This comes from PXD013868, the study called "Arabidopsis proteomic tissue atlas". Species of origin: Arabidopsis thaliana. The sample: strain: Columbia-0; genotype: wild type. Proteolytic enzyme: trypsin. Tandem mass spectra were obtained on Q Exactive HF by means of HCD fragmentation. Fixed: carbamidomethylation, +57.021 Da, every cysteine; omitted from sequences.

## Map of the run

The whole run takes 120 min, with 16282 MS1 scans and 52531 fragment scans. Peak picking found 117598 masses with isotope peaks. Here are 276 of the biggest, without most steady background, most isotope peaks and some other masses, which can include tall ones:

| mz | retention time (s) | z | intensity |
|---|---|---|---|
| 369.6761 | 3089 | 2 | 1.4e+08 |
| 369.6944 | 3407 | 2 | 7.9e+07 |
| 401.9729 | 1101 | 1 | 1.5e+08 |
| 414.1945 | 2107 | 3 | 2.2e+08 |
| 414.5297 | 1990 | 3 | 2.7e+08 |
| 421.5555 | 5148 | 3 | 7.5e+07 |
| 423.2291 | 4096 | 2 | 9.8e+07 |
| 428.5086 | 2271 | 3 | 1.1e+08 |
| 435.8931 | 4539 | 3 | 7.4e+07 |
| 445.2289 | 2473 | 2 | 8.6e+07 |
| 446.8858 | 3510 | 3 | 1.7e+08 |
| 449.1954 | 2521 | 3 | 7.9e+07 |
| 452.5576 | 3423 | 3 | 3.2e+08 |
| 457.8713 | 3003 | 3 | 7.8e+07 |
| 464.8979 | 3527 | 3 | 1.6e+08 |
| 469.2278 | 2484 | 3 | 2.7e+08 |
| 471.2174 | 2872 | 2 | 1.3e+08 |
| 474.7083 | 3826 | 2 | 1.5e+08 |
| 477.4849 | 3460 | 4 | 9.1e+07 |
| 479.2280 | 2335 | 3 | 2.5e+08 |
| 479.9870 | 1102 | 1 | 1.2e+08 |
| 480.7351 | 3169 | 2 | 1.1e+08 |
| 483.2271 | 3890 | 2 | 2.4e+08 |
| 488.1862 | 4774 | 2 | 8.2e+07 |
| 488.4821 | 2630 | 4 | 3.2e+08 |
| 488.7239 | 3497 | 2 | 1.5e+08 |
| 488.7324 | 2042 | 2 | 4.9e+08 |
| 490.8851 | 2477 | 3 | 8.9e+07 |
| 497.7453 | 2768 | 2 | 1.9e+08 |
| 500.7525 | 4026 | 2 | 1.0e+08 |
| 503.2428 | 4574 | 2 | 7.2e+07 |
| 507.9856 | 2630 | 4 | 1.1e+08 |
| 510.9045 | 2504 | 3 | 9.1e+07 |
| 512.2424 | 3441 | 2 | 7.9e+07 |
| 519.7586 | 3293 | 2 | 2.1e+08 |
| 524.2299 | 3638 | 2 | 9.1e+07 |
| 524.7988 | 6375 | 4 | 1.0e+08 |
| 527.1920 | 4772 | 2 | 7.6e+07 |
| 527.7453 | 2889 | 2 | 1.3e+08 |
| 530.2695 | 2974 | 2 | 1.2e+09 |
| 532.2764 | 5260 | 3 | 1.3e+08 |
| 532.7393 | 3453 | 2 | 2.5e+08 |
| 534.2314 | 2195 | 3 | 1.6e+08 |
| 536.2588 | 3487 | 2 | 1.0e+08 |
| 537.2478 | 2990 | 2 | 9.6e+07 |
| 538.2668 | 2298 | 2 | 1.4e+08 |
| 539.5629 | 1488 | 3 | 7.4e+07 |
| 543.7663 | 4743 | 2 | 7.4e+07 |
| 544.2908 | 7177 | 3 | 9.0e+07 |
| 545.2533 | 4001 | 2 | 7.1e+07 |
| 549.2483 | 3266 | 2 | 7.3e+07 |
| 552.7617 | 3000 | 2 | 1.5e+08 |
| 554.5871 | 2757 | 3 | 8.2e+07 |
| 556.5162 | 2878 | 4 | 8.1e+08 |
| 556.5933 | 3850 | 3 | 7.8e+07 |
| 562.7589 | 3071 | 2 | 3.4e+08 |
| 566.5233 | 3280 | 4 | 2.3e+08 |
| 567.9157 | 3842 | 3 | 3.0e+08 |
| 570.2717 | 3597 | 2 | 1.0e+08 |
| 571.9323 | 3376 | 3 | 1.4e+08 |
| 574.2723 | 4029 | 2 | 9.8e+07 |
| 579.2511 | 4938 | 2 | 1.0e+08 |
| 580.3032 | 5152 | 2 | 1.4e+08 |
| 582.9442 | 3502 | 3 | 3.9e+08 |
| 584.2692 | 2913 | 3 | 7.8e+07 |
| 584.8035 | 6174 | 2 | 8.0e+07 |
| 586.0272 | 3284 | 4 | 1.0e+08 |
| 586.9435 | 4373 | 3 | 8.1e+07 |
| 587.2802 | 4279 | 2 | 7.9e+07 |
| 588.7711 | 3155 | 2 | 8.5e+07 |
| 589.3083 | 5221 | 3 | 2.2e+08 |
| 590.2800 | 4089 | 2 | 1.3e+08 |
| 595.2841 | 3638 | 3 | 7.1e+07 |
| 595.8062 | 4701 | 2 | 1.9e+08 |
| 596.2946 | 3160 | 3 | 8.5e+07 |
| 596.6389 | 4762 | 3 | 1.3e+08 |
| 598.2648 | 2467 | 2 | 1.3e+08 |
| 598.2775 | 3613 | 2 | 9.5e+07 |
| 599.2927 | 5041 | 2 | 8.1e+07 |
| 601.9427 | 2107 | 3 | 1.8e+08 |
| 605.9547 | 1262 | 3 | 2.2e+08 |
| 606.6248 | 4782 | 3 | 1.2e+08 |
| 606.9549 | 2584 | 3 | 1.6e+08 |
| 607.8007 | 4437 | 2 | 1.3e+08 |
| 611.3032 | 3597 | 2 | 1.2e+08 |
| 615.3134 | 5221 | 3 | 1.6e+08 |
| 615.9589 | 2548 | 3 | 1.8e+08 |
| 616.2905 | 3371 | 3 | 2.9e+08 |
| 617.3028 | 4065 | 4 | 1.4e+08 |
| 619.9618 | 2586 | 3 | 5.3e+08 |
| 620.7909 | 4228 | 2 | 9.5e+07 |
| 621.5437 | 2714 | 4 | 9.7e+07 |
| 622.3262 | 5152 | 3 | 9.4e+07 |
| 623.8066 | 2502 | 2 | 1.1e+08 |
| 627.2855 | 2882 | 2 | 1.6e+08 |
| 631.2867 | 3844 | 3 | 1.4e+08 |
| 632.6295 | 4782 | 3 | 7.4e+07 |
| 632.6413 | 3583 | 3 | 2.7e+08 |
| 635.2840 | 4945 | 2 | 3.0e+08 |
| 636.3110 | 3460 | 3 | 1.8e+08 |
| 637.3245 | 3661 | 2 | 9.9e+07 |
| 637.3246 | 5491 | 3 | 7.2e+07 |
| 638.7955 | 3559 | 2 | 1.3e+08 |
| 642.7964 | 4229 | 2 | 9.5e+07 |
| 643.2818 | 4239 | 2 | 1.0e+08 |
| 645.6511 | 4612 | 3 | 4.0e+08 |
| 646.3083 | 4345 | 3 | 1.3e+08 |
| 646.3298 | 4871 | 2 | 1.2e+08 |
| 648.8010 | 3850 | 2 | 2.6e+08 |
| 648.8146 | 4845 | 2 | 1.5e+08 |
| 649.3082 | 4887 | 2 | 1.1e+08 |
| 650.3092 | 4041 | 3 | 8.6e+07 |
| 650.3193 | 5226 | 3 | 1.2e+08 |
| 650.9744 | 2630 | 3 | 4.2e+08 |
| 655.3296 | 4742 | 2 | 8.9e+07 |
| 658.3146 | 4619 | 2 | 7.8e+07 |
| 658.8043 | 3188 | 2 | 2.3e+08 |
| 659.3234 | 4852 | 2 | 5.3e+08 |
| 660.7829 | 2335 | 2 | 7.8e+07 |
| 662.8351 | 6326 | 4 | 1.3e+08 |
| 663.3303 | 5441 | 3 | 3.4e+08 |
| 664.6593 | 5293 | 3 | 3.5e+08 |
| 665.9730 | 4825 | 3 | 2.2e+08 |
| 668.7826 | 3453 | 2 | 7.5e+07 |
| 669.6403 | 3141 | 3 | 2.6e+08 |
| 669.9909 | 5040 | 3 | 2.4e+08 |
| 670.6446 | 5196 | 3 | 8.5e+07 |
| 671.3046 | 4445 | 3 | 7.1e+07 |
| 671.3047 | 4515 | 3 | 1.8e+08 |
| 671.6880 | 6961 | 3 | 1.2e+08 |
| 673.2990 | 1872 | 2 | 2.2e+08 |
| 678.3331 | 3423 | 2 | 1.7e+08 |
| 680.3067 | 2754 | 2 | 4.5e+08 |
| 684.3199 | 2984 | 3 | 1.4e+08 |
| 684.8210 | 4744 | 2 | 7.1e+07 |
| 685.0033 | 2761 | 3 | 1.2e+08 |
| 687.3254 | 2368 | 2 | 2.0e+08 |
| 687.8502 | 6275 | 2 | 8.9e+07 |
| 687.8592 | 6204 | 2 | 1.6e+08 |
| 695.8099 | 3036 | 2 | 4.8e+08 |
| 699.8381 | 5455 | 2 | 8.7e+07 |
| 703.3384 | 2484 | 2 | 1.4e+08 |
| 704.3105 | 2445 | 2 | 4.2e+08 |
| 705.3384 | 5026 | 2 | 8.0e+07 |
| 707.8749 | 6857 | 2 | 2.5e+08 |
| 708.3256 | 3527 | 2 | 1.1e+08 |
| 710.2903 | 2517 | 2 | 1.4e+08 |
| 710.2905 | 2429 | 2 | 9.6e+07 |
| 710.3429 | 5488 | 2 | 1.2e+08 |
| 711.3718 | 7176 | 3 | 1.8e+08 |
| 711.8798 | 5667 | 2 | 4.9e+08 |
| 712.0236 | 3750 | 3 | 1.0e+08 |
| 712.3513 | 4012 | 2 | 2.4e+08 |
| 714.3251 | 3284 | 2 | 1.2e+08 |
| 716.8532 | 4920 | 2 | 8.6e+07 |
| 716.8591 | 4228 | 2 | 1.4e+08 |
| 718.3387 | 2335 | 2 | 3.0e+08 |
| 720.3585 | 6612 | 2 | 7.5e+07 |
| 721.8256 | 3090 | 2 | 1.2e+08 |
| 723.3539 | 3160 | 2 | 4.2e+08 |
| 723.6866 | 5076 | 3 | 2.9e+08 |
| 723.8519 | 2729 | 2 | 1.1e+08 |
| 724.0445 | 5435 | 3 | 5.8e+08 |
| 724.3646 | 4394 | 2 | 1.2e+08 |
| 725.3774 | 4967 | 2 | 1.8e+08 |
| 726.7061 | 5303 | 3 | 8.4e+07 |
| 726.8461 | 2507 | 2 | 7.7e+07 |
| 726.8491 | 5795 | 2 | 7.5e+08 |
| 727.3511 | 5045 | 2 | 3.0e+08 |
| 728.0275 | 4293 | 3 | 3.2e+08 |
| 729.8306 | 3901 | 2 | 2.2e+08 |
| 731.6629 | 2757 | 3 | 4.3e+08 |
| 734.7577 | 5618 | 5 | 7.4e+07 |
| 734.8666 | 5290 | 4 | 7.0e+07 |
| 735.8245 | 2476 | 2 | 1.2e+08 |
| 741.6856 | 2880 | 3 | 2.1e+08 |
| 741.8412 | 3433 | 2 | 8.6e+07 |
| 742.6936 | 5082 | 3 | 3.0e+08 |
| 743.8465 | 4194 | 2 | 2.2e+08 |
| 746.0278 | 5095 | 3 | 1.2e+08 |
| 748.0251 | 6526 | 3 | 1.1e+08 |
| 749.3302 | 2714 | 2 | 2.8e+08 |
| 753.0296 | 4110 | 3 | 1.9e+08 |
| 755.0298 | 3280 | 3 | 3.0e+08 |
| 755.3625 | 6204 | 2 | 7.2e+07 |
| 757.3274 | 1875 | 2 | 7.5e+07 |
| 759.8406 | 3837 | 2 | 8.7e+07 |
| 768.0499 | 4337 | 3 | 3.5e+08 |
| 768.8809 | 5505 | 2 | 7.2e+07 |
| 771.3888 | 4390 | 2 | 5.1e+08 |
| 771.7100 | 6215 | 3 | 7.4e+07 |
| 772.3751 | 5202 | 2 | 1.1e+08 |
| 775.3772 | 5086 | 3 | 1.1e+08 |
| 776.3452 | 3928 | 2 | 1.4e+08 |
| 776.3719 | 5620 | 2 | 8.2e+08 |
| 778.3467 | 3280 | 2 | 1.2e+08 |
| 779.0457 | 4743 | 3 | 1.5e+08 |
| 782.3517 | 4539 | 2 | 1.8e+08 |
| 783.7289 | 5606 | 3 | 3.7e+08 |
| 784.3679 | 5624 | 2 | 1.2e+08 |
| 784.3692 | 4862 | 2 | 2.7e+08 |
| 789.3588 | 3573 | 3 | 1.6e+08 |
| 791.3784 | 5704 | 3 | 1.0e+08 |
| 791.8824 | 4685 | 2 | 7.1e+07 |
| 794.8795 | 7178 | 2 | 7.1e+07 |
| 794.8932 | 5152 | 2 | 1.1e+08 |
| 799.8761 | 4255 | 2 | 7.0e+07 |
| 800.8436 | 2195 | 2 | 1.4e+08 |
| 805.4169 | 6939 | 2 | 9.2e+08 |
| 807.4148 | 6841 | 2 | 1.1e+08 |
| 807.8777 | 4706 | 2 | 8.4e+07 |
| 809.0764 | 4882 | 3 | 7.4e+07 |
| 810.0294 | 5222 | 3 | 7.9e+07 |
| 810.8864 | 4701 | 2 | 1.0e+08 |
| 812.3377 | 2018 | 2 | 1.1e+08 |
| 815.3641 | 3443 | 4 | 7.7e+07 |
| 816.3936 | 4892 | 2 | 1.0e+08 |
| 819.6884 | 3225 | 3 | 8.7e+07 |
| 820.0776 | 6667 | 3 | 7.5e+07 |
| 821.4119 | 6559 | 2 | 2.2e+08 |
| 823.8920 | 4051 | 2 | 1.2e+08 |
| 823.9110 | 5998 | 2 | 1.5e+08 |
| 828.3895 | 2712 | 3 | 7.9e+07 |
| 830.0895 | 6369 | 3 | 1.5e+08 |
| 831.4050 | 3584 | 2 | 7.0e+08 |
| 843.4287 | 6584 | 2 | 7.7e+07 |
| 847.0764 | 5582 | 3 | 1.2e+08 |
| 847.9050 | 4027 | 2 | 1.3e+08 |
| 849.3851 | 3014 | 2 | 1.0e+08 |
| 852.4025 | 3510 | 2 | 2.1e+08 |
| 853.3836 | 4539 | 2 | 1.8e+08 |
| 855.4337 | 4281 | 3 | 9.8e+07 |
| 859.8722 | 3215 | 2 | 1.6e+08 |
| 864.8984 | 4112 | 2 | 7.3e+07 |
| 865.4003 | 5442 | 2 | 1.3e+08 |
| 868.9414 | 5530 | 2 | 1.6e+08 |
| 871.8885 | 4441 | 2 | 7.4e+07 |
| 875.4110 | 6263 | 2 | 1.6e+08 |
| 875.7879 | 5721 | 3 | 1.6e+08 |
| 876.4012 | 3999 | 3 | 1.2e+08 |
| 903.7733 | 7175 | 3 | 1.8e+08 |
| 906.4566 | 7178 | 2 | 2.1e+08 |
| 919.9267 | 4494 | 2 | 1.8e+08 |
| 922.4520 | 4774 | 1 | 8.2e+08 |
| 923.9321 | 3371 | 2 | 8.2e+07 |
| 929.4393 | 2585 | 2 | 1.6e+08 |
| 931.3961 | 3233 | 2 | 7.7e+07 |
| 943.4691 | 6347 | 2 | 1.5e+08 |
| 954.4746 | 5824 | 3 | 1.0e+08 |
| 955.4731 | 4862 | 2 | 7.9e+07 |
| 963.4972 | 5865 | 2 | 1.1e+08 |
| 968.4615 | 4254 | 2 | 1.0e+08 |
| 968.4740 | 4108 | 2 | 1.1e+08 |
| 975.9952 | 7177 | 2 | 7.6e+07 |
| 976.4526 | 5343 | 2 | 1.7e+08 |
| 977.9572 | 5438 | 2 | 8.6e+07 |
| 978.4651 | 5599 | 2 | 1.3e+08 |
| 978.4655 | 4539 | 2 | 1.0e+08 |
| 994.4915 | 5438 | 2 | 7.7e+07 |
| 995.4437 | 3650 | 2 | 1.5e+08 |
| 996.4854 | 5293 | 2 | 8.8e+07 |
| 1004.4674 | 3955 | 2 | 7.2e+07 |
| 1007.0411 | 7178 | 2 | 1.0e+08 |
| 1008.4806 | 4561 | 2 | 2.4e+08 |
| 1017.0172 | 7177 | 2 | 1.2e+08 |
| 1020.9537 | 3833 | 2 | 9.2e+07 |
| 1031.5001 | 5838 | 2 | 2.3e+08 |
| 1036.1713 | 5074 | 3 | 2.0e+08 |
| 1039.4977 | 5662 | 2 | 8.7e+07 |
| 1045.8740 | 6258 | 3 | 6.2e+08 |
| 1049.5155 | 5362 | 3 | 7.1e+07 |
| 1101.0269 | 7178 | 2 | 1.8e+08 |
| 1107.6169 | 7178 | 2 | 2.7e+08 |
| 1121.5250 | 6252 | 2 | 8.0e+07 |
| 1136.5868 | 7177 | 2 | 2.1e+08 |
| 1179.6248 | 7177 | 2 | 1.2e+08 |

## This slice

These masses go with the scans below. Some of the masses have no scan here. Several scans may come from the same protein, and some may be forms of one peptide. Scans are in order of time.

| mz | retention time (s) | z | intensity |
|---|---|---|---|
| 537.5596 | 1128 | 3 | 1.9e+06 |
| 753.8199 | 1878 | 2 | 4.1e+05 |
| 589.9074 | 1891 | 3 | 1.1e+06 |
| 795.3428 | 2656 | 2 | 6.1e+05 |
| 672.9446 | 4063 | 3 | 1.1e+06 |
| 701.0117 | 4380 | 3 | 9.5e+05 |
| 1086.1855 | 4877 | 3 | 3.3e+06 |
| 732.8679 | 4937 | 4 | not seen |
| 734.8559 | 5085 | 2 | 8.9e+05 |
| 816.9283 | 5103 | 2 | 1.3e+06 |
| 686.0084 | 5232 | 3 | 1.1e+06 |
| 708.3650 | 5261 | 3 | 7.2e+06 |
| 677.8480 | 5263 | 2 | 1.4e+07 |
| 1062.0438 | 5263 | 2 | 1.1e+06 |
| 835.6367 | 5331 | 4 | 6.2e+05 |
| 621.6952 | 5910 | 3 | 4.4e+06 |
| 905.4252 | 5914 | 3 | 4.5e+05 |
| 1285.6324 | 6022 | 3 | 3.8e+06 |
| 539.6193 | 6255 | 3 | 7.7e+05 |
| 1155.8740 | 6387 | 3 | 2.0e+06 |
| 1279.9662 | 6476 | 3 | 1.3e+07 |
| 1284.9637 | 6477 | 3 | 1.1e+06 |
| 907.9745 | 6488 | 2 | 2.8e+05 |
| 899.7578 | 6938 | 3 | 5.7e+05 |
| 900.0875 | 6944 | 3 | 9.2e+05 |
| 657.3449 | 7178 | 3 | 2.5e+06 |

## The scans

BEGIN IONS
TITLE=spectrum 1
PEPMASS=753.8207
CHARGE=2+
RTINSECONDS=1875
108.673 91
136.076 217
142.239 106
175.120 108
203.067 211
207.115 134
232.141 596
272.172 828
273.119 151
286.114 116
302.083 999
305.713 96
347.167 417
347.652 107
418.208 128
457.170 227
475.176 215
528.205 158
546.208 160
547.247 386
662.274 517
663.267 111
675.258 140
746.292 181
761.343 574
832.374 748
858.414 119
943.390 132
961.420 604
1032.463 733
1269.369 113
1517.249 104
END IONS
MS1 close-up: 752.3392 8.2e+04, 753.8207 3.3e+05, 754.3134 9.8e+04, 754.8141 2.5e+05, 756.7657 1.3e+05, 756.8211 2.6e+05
Proposed peptide: SDSGGAAEAVDEAN(deam)GR - confident, 99%
Source protein: MAP3K-like protein kinase (C7A10.410, O23190)
Ion assignments:
175.120 → y(1)
203.067 → b(2)
232.141 → y(2)
273.119 → int. SGGA
347.167 → y(3)
418.208 → y(4)
457.170 → b(6)-H2O
475.176 → b(6)
528.205 → b(7)-H2O
546.208 → b(7)
547.247 → y(5)
662.274 → y(6)
675.258 → b(8)
746.292 → b(9)
761.343 → y(7)
832.374 → y(8)
961.420 → y(9)
1032.463 → y(10)

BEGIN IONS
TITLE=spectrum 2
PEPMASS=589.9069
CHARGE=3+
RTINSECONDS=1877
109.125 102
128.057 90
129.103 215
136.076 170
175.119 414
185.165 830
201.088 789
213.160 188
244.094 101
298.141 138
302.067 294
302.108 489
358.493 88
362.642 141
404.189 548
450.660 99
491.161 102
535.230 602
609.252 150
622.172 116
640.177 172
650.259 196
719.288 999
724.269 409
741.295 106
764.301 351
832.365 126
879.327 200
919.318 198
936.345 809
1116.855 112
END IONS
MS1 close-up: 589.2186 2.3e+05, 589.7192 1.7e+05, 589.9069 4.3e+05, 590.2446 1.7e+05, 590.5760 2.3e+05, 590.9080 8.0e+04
Proposed peptide: DKGDSSEIGDNDMNDR - confident, 98%
Source protein: Myosin-binding protein 7 (MYOB7, Q9FG14)
Ion assignments:
175.119 → y(1)
404.189 → y(3)
535.230 → y(4)
650.259 → y(5)
719.288 → b(7)
764.301 → y(6)
832.365 → b(8)
879.327 → y(7)
919.318 → y(8)-NH3
936.345 → y(8)

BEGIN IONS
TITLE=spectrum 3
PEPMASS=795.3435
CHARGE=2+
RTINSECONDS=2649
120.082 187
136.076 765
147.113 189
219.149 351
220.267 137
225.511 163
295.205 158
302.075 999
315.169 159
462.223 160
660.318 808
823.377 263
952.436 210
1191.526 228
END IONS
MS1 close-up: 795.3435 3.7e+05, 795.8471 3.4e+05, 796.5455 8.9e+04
Proposed peptide: MSYQQEYPTEEGK - fairly confident, 90%
Source protein: Proteasome activator subunit 4 (PA200, F4JC97)
Ion assignments:
136.076 → imm Y
147.113 → y(1)
315.169 → y(3)-H2O
462.223 → y(4)
660.318 → y(6)
823.377 → y(7)
952.436 → y(8)
1191.526 → y(10)-NH3

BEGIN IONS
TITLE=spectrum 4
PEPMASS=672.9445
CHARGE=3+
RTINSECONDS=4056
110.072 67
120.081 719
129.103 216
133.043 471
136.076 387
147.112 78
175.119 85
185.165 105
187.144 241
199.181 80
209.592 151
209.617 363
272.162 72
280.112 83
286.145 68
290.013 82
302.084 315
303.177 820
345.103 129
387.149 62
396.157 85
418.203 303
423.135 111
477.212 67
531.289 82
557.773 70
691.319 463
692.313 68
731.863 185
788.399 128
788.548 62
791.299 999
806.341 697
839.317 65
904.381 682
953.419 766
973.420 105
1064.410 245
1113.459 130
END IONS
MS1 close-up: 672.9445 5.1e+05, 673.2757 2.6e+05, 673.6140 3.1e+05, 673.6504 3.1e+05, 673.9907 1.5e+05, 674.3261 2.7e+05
Proposed peptide: MRGEDSDLCFDCLDQR - confident, 99%
Source protein: Protein GFS12 (GFS12, F4JY12)
Ion assignments:
120.081 → imm F
133.043 → imm C(cam)
175.119 → y(1)
303.177 → y(2)
387.149 → b(7)-H2O++
396.157 → b(7)++
418.203 → y(3)
423.135 → int. CFD
477.212 → y(7)++
531.289 → y(4)
691.319 → y(5)
791.299 → b(7)
806.341 → y(6)
904.381 → b(8)
953.419 → y(7)
1064.410 → b(9)
1113.459 → y(8)

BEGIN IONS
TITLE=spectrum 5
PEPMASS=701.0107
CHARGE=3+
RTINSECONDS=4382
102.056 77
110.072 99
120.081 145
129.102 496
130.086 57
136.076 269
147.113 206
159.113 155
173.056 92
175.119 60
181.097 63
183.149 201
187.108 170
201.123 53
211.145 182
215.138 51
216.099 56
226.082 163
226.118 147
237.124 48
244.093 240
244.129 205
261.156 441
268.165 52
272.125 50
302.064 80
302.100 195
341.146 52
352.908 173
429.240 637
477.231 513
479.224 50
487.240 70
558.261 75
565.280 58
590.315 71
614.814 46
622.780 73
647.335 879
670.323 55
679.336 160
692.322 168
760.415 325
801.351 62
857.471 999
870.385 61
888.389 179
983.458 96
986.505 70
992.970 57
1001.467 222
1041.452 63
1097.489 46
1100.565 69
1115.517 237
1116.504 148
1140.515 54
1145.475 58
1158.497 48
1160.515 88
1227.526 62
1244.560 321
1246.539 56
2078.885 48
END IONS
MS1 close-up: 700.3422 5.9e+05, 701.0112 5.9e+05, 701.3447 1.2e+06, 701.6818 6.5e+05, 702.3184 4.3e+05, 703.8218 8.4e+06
Proposed peptide: VSGSEHGFSLNEPLGISENK - confident, 99%
Source protein: E3 ubiquitin-protein ligase UPL2 (UPL2, Q8H0T4) (or a close relative)
Ion assignments:
102.056 → imm E
110.072 → imm H
120.081 → imm F
129.102 → y(1)-H2O
130.086 → y(1)-NH3
147.113 → y(1)
159.113 → a(2)
183.149 → int. PL-CO
187.108 → b(2)
201.123 → int. SL
211.145 → int. PL
216.099 → int. NE-CO
226.082 → int. NE-H2O
226.118 → b(3)-H2O
244.093 → int. NE
244.129 → b(3)
261.156 → y(2)
268.165 → int. PLG
341.146 → int. NEP
429.240 → y(8)++
477.231 → y(4)
558.261 → b(11)++
590.315 → y(5)
622.780 → b(12)++
647.335 → y(6)
760.415 → y(7)
801.351 → b(8)
857.471 → y(8)
870.385 → b(9)-H2O
888.389 → b(9)
983.458 → b(10)-H2O
986.505 → y(9)
992.970 → y(19)-NH3++
1001.467 → b(10)
1097.489 → b(11)-H2O
1100.565 → y(10)
1115.517 → b(11)
1227.526 → b(12)-NH3
1244.560 → b(12)

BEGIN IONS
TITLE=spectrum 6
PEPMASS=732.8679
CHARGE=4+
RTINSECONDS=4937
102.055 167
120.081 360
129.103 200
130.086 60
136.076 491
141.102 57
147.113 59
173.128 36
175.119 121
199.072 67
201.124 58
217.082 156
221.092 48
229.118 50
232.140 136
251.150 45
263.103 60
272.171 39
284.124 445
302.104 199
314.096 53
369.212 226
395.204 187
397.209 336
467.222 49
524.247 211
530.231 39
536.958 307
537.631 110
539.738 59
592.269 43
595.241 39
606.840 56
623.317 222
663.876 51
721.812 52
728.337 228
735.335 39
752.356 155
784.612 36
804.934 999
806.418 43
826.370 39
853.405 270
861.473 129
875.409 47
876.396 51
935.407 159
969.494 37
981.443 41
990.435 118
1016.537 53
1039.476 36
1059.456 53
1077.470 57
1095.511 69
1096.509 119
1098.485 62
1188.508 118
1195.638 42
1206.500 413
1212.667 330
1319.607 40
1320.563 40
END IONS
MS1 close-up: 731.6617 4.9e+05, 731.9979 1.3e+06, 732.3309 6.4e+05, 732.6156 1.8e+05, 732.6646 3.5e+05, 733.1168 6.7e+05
Proposed peptide: HLESFNFDSEIPADLPVTSSSHELKK as its M+1 isotope - fairly confident, 90%
Source protein: E3 ubiquitin-protein ligase UPL2 (UPL2, Q8H0T4) (or a close relative)
Ion assignments:
102.055 → imm E
120.081 → imm F
129.103 → y(1)-H2O
130.086 → y(1)-NH3
147.113 → y(1)
173.128 → int. VT-CO
199.072 → int. ES-H2O
201.124 → int. VT
217.082 → int. ES
229.118 → int. DL
251.150 → b(2)
263.103 → int. FD
284.124 → int. PAD
397.209 → int. IPAD
467.222 → b(4)
530.231 → b(9)-H2O++
536.958 → y(15)+++
595.241 → b(10)-NH3++
606.840 → y(11)++
728.337 → b(6)
735.335 → b(13)-H2O++
804.934 → y(15)++
861.473 → y(16)++
875.409 → b(7)
969.494 → y(18)++
990.435 → b(8)
1016.537 → y(9)
1059.456 → b(9)-H2O
1077.470 → b(9)
1188.508 → b(10)-H2O
1195.638 → y(11)-NH3
1206.500 → b(10)
1212.667 → y(11)
1319.607 → b(11)

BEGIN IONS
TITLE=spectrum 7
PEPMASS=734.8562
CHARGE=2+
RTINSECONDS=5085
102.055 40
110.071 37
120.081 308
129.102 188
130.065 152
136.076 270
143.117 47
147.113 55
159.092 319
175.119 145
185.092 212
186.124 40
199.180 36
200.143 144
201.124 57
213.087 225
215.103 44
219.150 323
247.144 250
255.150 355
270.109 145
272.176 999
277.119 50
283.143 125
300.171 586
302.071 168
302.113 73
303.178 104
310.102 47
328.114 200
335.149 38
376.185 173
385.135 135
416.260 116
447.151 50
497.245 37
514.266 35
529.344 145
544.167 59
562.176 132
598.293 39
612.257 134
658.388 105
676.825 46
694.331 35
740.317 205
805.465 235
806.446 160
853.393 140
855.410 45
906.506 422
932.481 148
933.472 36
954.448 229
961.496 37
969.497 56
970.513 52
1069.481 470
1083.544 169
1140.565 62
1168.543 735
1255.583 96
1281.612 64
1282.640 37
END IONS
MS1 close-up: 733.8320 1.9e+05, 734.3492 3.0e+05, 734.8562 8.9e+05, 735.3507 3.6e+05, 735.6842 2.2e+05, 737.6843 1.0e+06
Proposed peptide: WLVDTLQNYCR as its M+1 isotope - confident, 99%
Source protein: E3 ubiquitin-protein ligase UPL2 (UPL2, Q8H0T4) (or a close relative)
Ion assignments:
136.076 → imm Y
159.092 → imm W
175.119 → y(1)
215.103 → int. VD
272.176 → a(2)
300.171 → b(2)
335.149 → y(2)
514.266 → b(4)
612.257 → y(4)
740.317 → y(5)
853.393 → y(6)
954.448 → y(7)
970.513 → b(8)
1069.481 → y(8)
1168.543 → y(9)
1281.612 → y(10)

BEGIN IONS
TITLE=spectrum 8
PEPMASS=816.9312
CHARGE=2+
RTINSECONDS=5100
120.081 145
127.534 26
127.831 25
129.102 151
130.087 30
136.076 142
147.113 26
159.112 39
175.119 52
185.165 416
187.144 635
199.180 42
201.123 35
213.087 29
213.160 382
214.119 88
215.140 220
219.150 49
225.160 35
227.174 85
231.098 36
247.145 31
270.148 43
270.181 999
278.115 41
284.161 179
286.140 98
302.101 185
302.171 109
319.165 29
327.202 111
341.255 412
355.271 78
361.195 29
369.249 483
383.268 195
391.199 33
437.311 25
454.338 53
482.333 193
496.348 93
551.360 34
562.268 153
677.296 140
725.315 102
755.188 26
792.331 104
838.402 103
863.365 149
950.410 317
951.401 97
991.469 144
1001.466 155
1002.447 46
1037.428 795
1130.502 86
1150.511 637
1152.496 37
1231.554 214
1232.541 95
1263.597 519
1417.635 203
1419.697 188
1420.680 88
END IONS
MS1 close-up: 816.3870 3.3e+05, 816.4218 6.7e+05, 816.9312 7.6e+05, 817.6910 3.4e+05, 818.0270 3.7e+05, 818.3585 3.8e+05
Proposed peptide: VIGVILSSADDSNWR as its M+1 isotope - fairly confident, 90%
Source protein: Proteasome activator subunit 4 (PA200, F4JC97)
Ion assignments:
175.119 → y(1)
185.165 → a(2)
199.180 → int. IL-CO
201.123 → int. LS
213.160 → b(2)
227.174 → int. IL
270.181 → b(3)
302.101 → int. ADD
341.255 → a(4)
361.195 → y(2)
369.249 → b(4)
454.338 → a(5)
482.333 → b(5)
562.268 → y(4)
677.296 → y(5)
792.331 → y(6)
863.365 → y(7)
1037.428 → y(9)
1150.511 → y(10)
1263.597 → y(11)
1419.697 → y(13)

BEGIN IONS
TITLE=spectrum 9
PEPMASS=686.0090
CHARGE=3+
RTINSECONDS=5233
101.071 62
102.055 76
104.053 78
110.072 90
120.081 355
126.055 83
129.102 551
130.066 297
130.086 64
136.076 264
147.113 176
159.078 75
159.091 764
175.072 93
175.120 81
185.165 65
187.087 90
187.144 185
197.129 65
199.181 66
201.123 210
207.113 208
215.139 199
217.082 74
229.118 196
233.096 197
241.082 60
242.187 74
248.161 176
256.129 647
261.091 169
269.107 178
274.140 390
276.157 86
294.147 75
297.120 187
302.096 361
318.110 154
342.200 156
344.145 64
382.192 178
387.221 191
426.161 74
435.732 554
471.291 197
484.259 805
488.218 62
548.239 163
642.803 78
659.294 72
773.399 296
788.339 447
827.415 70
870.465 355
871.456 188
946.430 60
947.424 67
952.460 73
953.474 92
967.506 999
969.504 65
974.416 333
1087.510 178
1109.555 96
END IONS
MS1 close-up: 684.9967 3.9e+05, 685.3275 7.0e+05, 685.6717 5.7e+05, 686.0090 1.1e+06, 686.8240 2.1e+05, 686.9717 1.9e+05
Proposed peptide: MHLYNEWLPPPVAEETK as its M+2 isotope - confident, 99%
Source protein: Proteasome activator subunit 4 (PA200, F4JC97)
Ion assignments:
102.055 → imm E
104.053 → imm M
110.072 → imm H
129.102 → y(1)-H2O
130.086 → y(1)-NH3
136.076 → imm Y
147.113 → y(1)
159.091 → imm W
197.129 → int. PV
248.161 → y(2)
269.107 → b(2)
382.192 → b(3)
435.732 → y(8)++
484.259 → y(9)++
659.294 → b(5)
773.399 → y(7)
788.339 → b(6)
870.465 → y(8)
946.430 → a(7)
953.474 → y(16)-NH3++
967.506 → y(9)
974.416 → b(7)
1087.510 → b(8)

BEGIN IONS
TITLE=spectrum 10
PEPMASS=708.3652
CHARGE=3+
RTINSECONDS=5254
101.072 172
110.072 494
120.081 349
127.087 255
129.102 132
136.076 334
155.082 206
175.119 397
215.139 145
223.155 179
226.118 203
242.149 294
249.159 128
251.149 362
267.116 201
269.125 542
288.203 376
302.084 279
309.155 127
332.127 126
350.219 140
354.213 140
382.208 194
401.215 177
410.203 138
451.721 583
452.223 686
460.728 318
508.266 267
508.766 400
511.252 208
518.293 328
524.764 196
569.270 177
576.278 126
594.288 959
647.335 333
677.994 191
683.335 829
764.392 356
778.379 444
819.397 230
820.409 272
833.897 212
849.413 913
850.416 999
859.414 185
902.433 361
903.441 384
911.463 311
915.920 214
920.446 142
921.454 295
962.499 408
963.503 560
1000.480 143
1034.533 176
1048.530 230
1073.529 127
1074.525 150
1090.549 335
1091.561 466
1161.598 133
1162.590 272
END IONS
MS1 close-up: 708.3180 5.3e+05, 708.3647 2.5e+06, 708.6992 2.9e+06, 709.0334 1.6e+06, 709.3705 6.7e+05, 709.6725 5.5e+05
Proposed peptide: HLVEDPQTLQIAMETEIR - confident, 99%
Source protein: E3 ubiquitin-protein ligase UPL2 (UPL2, Q8H0T4) (or a close relative)
Ion assignments:
101.072 → imm Q
110.072 → imm H
175.119 → y(1)
215.139 → int. TL
223.155 → a(2)
226.118 → int. PQ
242.149 → int. LQ
251.149 → b(2)
288.203 → y(2)
332.127 → int. AME
350.219 → b(3)
410.203 → b(7)++
451.721 → b(8)-H2O++
460.728 → b(8)++
508.266 → b(9)-H2O++
518.293 → y(4)
576.278 → b(5)-H2O
594.288 → b(5)
647.335 → y(5)
778.379 → y(6)
819.397 → b(7)
849.413 → y(7)
850.416 → y(7) isotope
902.433 → b(8)-H2O
903.441 → b(8)-H2O isotope
920.446 → b(8)
962.499 → y(8)
1073.529 → y(9)-NH3
1074.525 → y(9)-NH3 isotope
1090.549 → y(9)
1161.598 → b(10)

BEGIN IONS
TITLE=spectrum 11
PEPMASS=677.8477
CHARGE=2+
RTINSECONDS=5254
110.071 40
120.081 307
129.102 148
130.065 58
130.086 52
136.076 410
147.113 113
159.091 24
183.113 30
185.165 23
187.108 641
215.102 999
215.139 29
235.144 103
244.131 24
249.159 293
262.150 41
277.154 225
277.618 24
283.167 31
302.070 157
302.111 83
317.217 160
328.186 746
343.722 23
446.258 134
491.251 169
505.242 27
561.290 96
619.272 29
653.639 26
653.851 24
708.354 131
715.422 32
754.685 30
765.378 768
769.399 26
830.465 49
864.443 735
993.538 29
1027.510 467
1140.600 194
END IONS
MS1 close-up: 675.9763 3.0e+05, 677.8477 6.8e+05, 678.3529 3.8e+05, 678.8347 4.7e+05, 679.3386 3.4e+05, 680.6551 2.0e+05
Proposed peptide: DVLYVGFDEGIK - confident, 99%
Source protein: MD-2-related lipid recognition domain-containing protein (MRO11.13, Q9FF97)
Ion assignments:
120.081 → imm F
129.102 → y(1)-H2O
130.086 → y(1)-NH3
136.076 → imm Y
147.113 → y(1)
187.108 → a(2)
215.102 → b(2)
249.159 → int. LY-CO
277.154 → int. LY
317.217 → y(3)
328.186 → b(3)
446.258 → y(4)
491.251 → b(4)
561.290 → y(5)
708.354 → y(6)
765.378 → y(7)
864.443 → y(8)
1027.510 → y(9)
1140.600 → y(10)

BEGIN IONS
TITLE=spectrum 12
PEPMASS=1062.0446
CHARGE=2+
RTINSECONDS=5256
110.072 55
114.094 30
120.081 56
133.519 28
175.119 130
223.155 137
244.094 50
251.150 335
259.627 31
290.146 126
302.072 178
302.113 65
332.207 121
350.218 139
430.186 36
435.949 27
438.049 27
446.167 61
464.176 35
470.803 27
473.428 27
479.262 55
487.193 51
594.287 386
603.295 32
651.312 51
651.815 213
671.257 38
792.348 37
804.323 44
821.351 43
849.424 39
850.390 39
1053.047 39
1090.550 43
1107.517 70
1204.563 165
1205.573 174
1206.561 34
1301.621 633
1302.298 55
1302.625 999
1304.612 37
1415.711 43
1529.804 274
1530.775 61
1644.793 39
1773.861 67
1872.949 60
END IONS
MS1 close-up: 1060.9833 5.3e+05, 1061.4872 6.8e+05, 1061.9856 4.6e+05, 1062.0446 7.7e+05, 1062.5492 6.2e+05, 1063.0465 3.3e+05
Same neutral mass as scan 10, at another charge and at about the same time. Recurring here: that scan's b(2), b(3), b(5), y(1), y(7) and y(9).
Proposed peptide: HLVEDPQTLQIAMETEIR - fairly confident, 90%
Source protein: E3 ubiquitin-protein ligase UPL2 (UPL2, Q8H0T4) (or a close relative)
Ion assignments:
110.072 → imm H
175.119 → y(1)
223.155 → a(2)
251.150 → b(2)
332.207 → b(3)-H2O
350.218 → b(3)
479.262 → b(4)
594.287 → b(5)
849.424 → y(7)
1053.047 → precursor-H2O++
1090.550 → y(9)
1415.711 → y(12)-NH3
1529.804 → y(13)
1773.861 → y(15)
1872.949 → y(16)

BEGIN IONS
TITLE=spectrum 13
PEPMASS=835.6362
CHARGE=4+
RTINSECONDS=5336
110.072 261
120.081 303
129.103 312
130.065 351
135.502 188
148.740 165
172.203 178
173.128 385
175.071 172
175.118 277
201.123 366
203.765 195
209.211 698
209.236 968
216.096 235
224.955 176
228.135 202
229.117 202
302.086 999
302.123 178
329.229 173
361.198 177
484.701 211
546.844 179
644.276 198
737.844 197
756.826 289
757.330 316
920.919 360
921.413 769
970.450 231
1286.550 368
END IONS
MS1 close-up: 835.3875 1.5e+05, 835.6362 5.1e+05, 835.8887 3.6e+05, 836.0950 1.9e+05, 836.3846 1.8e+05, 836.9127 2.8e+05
Proposed peptide: SLESHVEGSTSGDLVSQIGSM(ox)SFDSSSLHWR as its M+1 isotope - tentative, 60%; anything else - tentative, 40%
Source protein: Proteasome activator subunit 4 (PA200, F4JC97), if the peptide is right
Ion assignments:
110.072 → imm H
120.081 → imm F
173.128 → a(2)
175.118 → y(1)
201.123 → b(2)
361.198 → y(2)
756.826 → y(13)++
757.330 → y(13)++ isotope
920.919 → y(16)++
921.413 → y(16)++ isotope
970.450 → y(17)++
1286.550 → b(13)

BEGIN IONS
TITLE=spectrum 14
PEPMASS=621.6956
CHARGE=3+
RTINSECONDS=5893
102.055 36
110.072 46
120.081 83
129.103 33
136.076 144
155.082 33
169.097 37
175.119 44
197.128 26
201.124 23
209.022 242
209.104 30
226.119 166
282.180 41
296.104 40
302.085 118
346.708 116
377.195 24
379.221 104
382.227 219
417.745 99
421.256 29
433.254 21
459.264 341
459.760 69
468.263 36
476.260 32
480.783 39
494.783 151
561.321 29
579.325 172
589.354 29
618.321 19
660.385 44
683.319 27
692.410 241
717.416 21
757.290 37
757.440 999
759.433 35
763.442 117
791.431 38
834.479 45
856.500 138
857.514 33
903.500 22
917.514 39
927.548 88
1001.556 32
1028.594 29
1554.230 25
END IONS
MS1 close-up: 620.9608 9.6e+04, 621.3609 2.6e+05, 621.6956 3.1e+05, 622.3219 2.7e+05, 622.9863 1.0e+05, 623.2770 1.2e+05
Proposed peptide: HAIVSAIAATAVPALVMAR as its M+1 isotope - fairly confident, 90%
Source protein: Large ribosomal subunit protein uL4z (RPL4A, Q9SF40) (or a close relative)
Ion assignments:
110.072 → imm H
169.097 → int. PA
175.119 → y(1)
197.128 → int. VP
209.104 → b(2)
282.180 → int. PAL
346.708 → b(7)++
377.195 → y(3)
379.221 → y(7)++
382.227 → b(8)++
417.745 → b(9)++
421.256 → b(4)
459.264 → b(10)-H2O++
468.263 → b(10)++
476.260 → y(4)
494.783 → b(11)-H2O++
561.321 → b(6)-H2O
579.325 → b(6)
589.354 → y(5)
660.385 → y(6)
692.410 → b(7)
757.440 → y(7)
763.442 → b(8)
834.479 → b(9)
856.500 → y(8)
917.514 → b(10)-H2O
927.548 → y(9)
1028.594 → y(10)

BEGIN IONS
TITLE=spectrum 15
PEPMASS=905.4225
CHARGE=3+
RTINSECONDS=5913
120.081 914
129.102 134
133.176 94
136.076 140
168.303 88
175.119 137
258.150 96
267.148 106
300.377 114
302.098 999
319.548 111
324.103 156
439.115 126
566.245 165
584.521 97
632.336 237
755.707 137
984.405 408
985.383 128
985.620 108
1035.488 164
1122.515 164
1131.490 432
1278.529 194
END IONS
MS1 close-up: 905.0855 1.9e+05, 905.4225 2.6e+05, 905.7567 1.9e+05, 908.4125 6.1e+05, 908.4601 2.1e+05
Proposed peptide: HDM(ox)VEDLQFFIAGASGSCVGSAEIR as its M+2 isotope - fairly confident, 90%
Source protein: Proteasome activator subunit 4 (PA200, F4JC97)
Ion assignments:
120.081 → imm F
175.119 → y(1)
566.245 → b(9)++
632.336 → y(6)
984.405 → b(8)
1035.488 → y(10)
1122.515 → y(11)
1131.490 → b(9)
1278.529 → b(10)

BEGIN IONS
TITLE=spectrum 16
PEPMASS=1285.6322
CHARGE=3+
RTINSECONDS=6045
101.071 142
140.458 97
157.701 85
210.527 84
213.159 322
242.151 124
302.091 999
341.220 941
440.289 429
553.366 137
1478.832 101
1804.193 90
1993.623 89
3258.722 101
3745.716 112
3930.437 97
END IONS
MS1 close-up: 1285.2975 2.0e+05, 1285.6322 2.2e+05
Proposed peptide: VLQVLSSLTSTIDDSNVGTDKETDQEEQNIM(ox)QGLK as its M+3 isotope - tentative, 55%; anything else - tentative, 45%
Source protein: E3 ubiquitin-protein ligase UPL2 (UPL2, Q8H0T4), if the peptide is right
Ion assignments:
101.071 → imm Q
213.159 → b(2)
242.151 → int. LQ
341.220 → b(3)
440.289 → b(4)
553.366 → b(5)

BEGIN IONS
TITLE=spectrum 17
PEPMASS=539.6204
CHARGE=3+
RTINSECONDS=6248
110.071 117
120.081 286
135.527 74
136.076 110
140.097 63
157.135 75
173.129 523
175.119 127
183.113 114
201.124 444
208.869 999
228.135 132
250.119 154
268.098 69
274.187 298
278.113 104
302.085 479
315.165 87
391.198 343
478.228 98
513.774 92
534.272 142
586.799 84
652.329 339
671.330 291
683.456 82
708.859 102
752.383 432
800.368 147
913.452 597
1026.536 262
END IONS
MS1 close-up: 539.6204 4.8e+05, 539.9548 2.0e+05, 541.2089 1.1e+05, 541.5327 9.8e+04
Proposed peptide: ISLNYLLEHMEVR - confident, 99%
Source protein: Protein GFS12 (GFS12, F4JY12)
Ion assignments:
110.071 → imm H
136.076 → imm Y
173.129 → a(2)
175.119 → y(1)
183.113 → b(2)-H2O
201.124 → b(2)
228.135 → int. LN
250.119 → int. NY-CO
274.187 → y(2)
278.113 → int. NY
315.165 → int. SLN
391.198 → int. LNY
478.228 → int. SLNY
513.774 → y(8)++
534.272 → y(4)
586.799 → y(9)-NH3++
652.329 → y(10)++
671.330 → y(5)
708.859 → y(11)++
752.383 → y(12)++
800.368 → y(6)
913.452 → y(7)
1026.536 → y(8)

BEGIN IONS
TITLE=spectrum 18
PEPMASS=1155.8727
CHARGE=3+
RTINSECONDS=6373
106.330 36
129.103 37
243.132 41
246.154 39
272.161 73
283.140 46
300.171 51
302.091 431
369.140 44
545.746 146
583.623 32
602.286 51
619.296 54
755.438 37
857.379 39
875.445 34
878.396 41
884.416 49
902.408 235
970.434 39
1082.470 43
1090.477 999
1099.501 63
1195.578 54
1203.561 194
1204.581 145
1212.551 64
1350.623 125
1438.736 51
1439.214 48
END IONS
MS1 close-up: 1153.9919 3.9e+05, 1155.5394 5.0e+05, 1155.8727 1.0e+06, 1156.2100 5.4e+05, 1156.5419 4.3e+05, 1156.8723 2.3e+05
Proposed peptide: SLAVSDEAEPSSDTSPANIELFLPDCVCNVAR as its M+2 isotope - fairly confident, 85%; anything else - doubtful, 15%
Source protein: E3 ubiquitin-protein ligase UPL2 (UPL2, Q8H0T4) (or a close relative)
Ion assignments:
243.132 → int. IE
246.154 → y(2)
272.161 → b(3)
283.140 → int. PAN
545.746 → y(9)++
602.286 → y(10)++
619.296 → y(5)
878.396 → y(7)
884.416 → b(9)-H2O
902.408 → b(9)
1090.477 → y(9)
1203.561 → y(10)
1350.623 → y(11)

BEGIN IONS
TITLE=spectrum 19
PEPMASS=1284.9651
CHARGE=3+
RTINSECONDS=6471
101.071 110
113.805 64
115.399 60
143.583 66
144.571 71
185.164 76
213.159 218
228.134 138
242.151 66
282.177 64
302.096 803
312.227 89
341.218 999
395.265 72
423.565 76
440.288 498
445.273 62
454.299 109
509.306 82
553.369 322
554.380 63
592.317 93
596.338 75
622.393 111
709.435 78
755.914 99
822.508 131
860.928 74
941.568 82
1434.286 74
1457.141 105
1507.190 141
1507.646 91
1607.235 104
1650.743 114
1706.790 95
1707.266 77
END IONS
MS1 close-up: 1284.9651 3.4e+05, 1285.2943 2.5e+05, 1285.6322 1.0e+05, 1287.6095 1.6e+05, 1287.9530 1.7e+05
Proposed peptide: VLQVLSSLTSTIDDSN(deam)VGTDKETDQEEQNIM(ox)QGLK - doubtful, 30%; VLQVLSSLTSTIDDSNVGTDKETDQEEQN(deam)IM(ox)QGLK - doubtful, 25%; VLQVLSSLTSTIDDSNVGTDKETDQEEQNIM(ox)QGLK as its M+1 isotope - doubtful, 20%; VLQVLSSLTSTIDDSNVGTDKETDQEEQ(deam)NIM(ox)QGLK - doubtful, 5%; anything else - doubtful, 20%
A deamidated peptide is hard to tell from a heavier isotope of the unmodified one.
Source protein: E3 ubiquitin-protein ligase UPL2 (UPL2, Q8H0T4), if the peptide is right
Ion assignments (first sequence):
101.071 → imm Q
185.164 → a(2)
213.159 → b(2)
228.134 → int. QV
242.151 → int. LQ
341.218 → b(3)
440.288 → b(4)
445.273 → y(4)
454.299 → int. LQVL
553.369 → b(5)
592.317 → y(5)
622.393 → b(6)-H2O
709.435 → b(7)-H2O
822.508 → b(8)-H2O
941.568 → b(9)
1507.190 → y(27)++
1607.235 → y(29)++
1650.743 → y(30)++
1707.266 → y(31)++

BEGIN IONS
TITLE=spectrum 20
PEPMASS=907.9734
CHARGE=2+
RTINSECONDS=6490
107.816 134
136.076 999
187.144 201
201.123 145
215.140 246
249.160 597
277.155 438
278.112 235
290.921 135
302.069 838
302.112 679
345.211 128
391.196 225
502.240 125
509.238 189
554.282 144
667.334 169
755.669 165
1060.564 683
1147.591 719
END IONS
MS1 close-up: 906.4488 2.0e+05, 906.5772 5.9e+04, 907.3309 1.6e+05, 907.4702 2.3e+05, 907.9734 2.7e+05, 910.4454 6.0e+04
Proposed peptide: YLYNLSPLQDFELAK as its M+1 isotope - tentative, 60%; anything else - tentative, 40%
Source protein: Methylesterase 7 (MES7, O80472), if the peptide is right
Ion assignments:
136.076 → imm Y
201.123 → y(2)-NH3
249.160 → a(2)
277.155 → b(2)
278.112 → int. YN
391.196 → int. LYN
667.334 → b(5)
1060.564 → y(9)
1147.591 → y(10)

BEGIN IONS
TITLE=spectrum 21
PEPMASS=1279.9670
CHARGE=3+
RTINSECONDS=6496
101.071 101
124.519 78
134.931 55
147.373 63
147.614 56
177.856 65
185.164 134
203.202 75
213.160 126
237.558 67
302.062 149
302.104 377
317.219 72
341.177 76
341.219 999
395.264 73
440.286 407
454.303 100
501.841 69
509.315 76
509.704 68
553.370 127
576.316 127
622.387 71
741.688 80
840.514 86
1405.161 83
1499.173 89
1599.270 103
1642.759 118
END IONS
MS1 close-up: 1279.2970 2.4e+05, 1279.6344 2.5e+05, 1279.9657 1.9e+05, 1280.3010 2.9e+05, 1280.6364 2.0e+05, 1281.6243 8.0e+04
Proposed peptide: VLQVLSSLTSTIDDSNVGTDKETDQEEQNIMQGLK as its M+2 isotope - doubtful, 30%; VLQVLSSLTSTIDDSN(deam)VGTDKETDQEEQNIMQGLK as its M+1 isotope - doubtful, 10%; VLQVLSSLTSTIDDSNVGTDKETDQEEQN(deam)IMQGLK as its M+1 isotope - doubtful, 10%; anything else - tentative, 50%
A deamidated peptide is hard to tell from a heavier isotope of the unmodified one.
Source protein: E3 ubiquitin-protein ligase UPL2 (UPL2, Q8H0T4), if the peptide is right
Ion assignments (first sequence):
101.071 → imm Q
185.164 → a(2)
213.160 → b(2)
317.219 → y(3)
341.219 → b(3)
440.286 → b(4)
454.303 → int. LQVL
553.370 → b(5)
576.316 → y(5)
622.387 → b(6)-H2O
840.514 → b(8)

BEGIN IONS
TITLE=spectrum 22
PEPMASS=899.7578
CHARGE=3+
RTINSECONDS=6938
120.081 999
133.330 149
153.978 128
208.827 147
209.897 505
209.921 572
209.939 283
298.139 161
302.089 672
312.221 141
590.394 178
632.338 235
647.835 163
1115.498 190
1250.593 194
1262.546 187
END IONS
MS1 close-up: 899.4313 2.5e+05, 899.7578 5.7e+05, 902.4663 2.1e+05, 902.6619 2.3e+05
Proposed peptide: HDMVEDLQFFIAGASGSCVGSAEIR as its M+1 isotope - tentative, 60%; anything else - tentative, 40%
Source protein: Proteasome activator subunit 4 (PA200, F4JC97), if the peptide is right
Ion assignments:
120.081 → imm F
632.338 → y(6)
1115.498 → b(9)
1250.593 → y(13)
1262.546 → b(10)

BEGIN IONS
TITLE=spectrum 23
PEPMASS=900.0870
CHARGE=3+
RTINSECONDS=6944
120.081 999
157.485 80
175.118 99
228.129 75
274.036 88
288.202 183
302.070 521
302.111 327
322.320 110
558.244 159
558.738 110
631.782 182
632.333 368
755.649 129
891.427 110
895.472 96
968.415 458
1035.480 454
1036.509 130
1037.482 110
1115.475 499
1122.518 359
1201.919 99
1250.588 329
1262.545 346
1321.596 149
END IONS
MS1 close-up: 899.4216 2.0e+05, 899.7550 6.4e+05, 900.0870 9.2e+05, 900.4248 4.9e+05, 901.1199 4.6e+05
Proposed peptide: HDMVEDLQFFIAGASGSCVGSAEIR as its M+2 isotope - fairly confident, 90%
Source protein: Proteasome activator subunit 4 (PA200, F4JC97)
Ion assignments:
120.081 → imm F
175.118 → y(1)
288.202 → y(2)
558.244 → b(9)++
631.782 → b(10)++
632.333 → y(6)
891.427 → y(8)
968.415 → b(8)
1035.480 → y(10)
1115.475 → b(9)
1122.518 → y(11)
1250.588 → y(13)
1262.545 → b(10)
1321.596 → y(14)

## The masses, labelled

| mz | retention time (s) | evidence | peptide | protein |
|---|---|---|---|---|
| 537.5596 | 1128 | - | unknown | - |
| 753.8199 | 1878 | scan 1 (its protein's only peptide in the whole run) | SDSGGAAEAVDEAN(deam)GR | C7A10.410 (rests on one peptide) |
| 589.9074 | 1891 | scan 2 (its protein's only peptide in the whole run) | DKGDSSEIGDNDMNDR | MYOB7 (rests on one peptide) |
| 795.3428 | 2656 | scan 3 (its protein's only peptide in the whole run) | MSYQQEYPTEEGK | PA200 (rests on one peptide) |
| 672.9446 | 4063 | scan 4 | MRGEDSDLCFDCLDQR | GFS12 |
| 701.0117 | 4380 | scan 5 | VSGSEHGFSLNEPLGISENK | UPL2 (or a close relative) |
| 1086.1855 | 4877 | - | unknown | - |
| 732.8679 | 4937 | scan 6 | HLESFNFDSEIPADLPVTSSSHELKK as its M+1 isotope | UPL2 (or a close relative) |
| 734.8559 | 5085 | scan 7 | WLVDTLQNYCR as its M+1 isotope | UPL2 (or a close relative) |
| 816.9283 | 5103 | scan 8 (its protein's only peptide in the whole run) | VIGVILSSADDSNWR as its M+1 isotope | PA200 (rests on one peptide) |
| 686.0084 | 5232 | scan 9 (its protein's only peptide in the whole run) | MHLYNEWLPPPVAEETK as its M+2 isotope | PA200 (rests on one peptide) |
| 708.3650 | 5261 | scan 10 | HLVEDPQTLQIAMETEIR | UPL2 (or a close relative) |
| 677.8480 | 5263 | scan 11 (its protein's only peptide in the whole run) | DVLYVGFDEGIK | MRO11.13 (rests on one peptide) |
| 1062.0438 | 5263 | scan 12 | HLVEDPQTLQIAMETEIR | UPL2 (or a close relative) |
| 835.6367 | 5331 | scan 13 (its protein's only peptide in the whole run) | SLESHVEGSTSGDLVSQIGSM(ox)SFDSSSLHWR as its M+1 isotope (uncertain) | PA200, if the peptide is right (rests on one peptide) |
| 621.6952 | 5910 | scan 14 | HAIVSAIAATAVPALVMAR as its M+1 isotope | RPL4A (or a close relative) |
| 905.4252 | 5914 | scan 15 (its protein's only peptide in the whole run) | HDM(ox)VEDLQFFIAGASGSCVGSAEIR as its M+2 isotope | PA200 (rests on one peptide) |
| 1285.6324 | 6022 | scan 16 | VLQVLSSLTSTIDDSNVGTDKETDQEEQNIM(ox)QGLK as its M+3 isotope (uncertain) | UPL2, if the peptide is right |
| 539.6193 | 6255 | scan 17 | ISLNYLLEHMEVR | GFS12 |
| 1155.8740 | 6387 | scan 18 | SLAVSDEAEPSSDTSPANIELFLPDCVCNVAR as its M+2 isotope | UPL2 (or a close relative) |
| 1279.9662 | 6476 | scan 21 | VLQVLSSLTSTIDDSNVGTDKETDQEEQNIMQGLK as its M+2 isotope (only a guess) | UPL2, if the peptide is right |
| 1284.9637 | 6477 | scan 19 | VLQVLSSLTSTIDDSN(deam)VGTDKETDQEEQNIM(ox)QGLK (only a guess) | UPL2, if the peptide is right |
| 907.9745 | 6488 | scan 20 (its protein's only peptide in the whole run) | YLYNLSPLQDFELAK as its M+1 isotope (uncertain) | MES7, if the peptide is right (rests on one peptide) |
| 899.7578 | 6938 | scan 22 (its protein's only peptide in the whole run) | HDMVEDLQFFIAGASGSCVGSAEIR as its M+1 isotope (uncertain) | PA200, if the peptide is right (rests on one peptide) |
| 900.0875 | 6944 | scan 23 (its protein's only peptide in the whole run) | HDMVEDLQFFIAGASGSCVGSAEIR as its M+2 isotope | PA200 (rests on one peptide) |
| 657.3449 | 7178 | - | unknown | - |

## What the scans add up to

- Scans 3, 8, 9, 15 and 23: 4 peptides of Proteasome activator subunit 4 (PA200, F4JC97). These scans cover residues 1-17, 838-862, 1481-1493 and 1618-1632 of its 1811 residues. Scans 13 and 22 may belong here too.
- Scans 4 and 17: 2 peptides of Protein GFS12 (GFS12, F4JY12). These scans cover residues 1-16 and 677-689 of its 1639 residues.
- Scans 5, 6, 7, 10, 12 and 18: 5 peptides of E3 ubiquitin-protein ligase UPL2 (UPL2, Q8H0T4). These scans cover residues 698-729, 970-995, 1153-1163, 1623-1640 and 1702-1721 of its 3658 residues. Each could also come from a close relative. Scans 16, 19 and 21 may belong here too.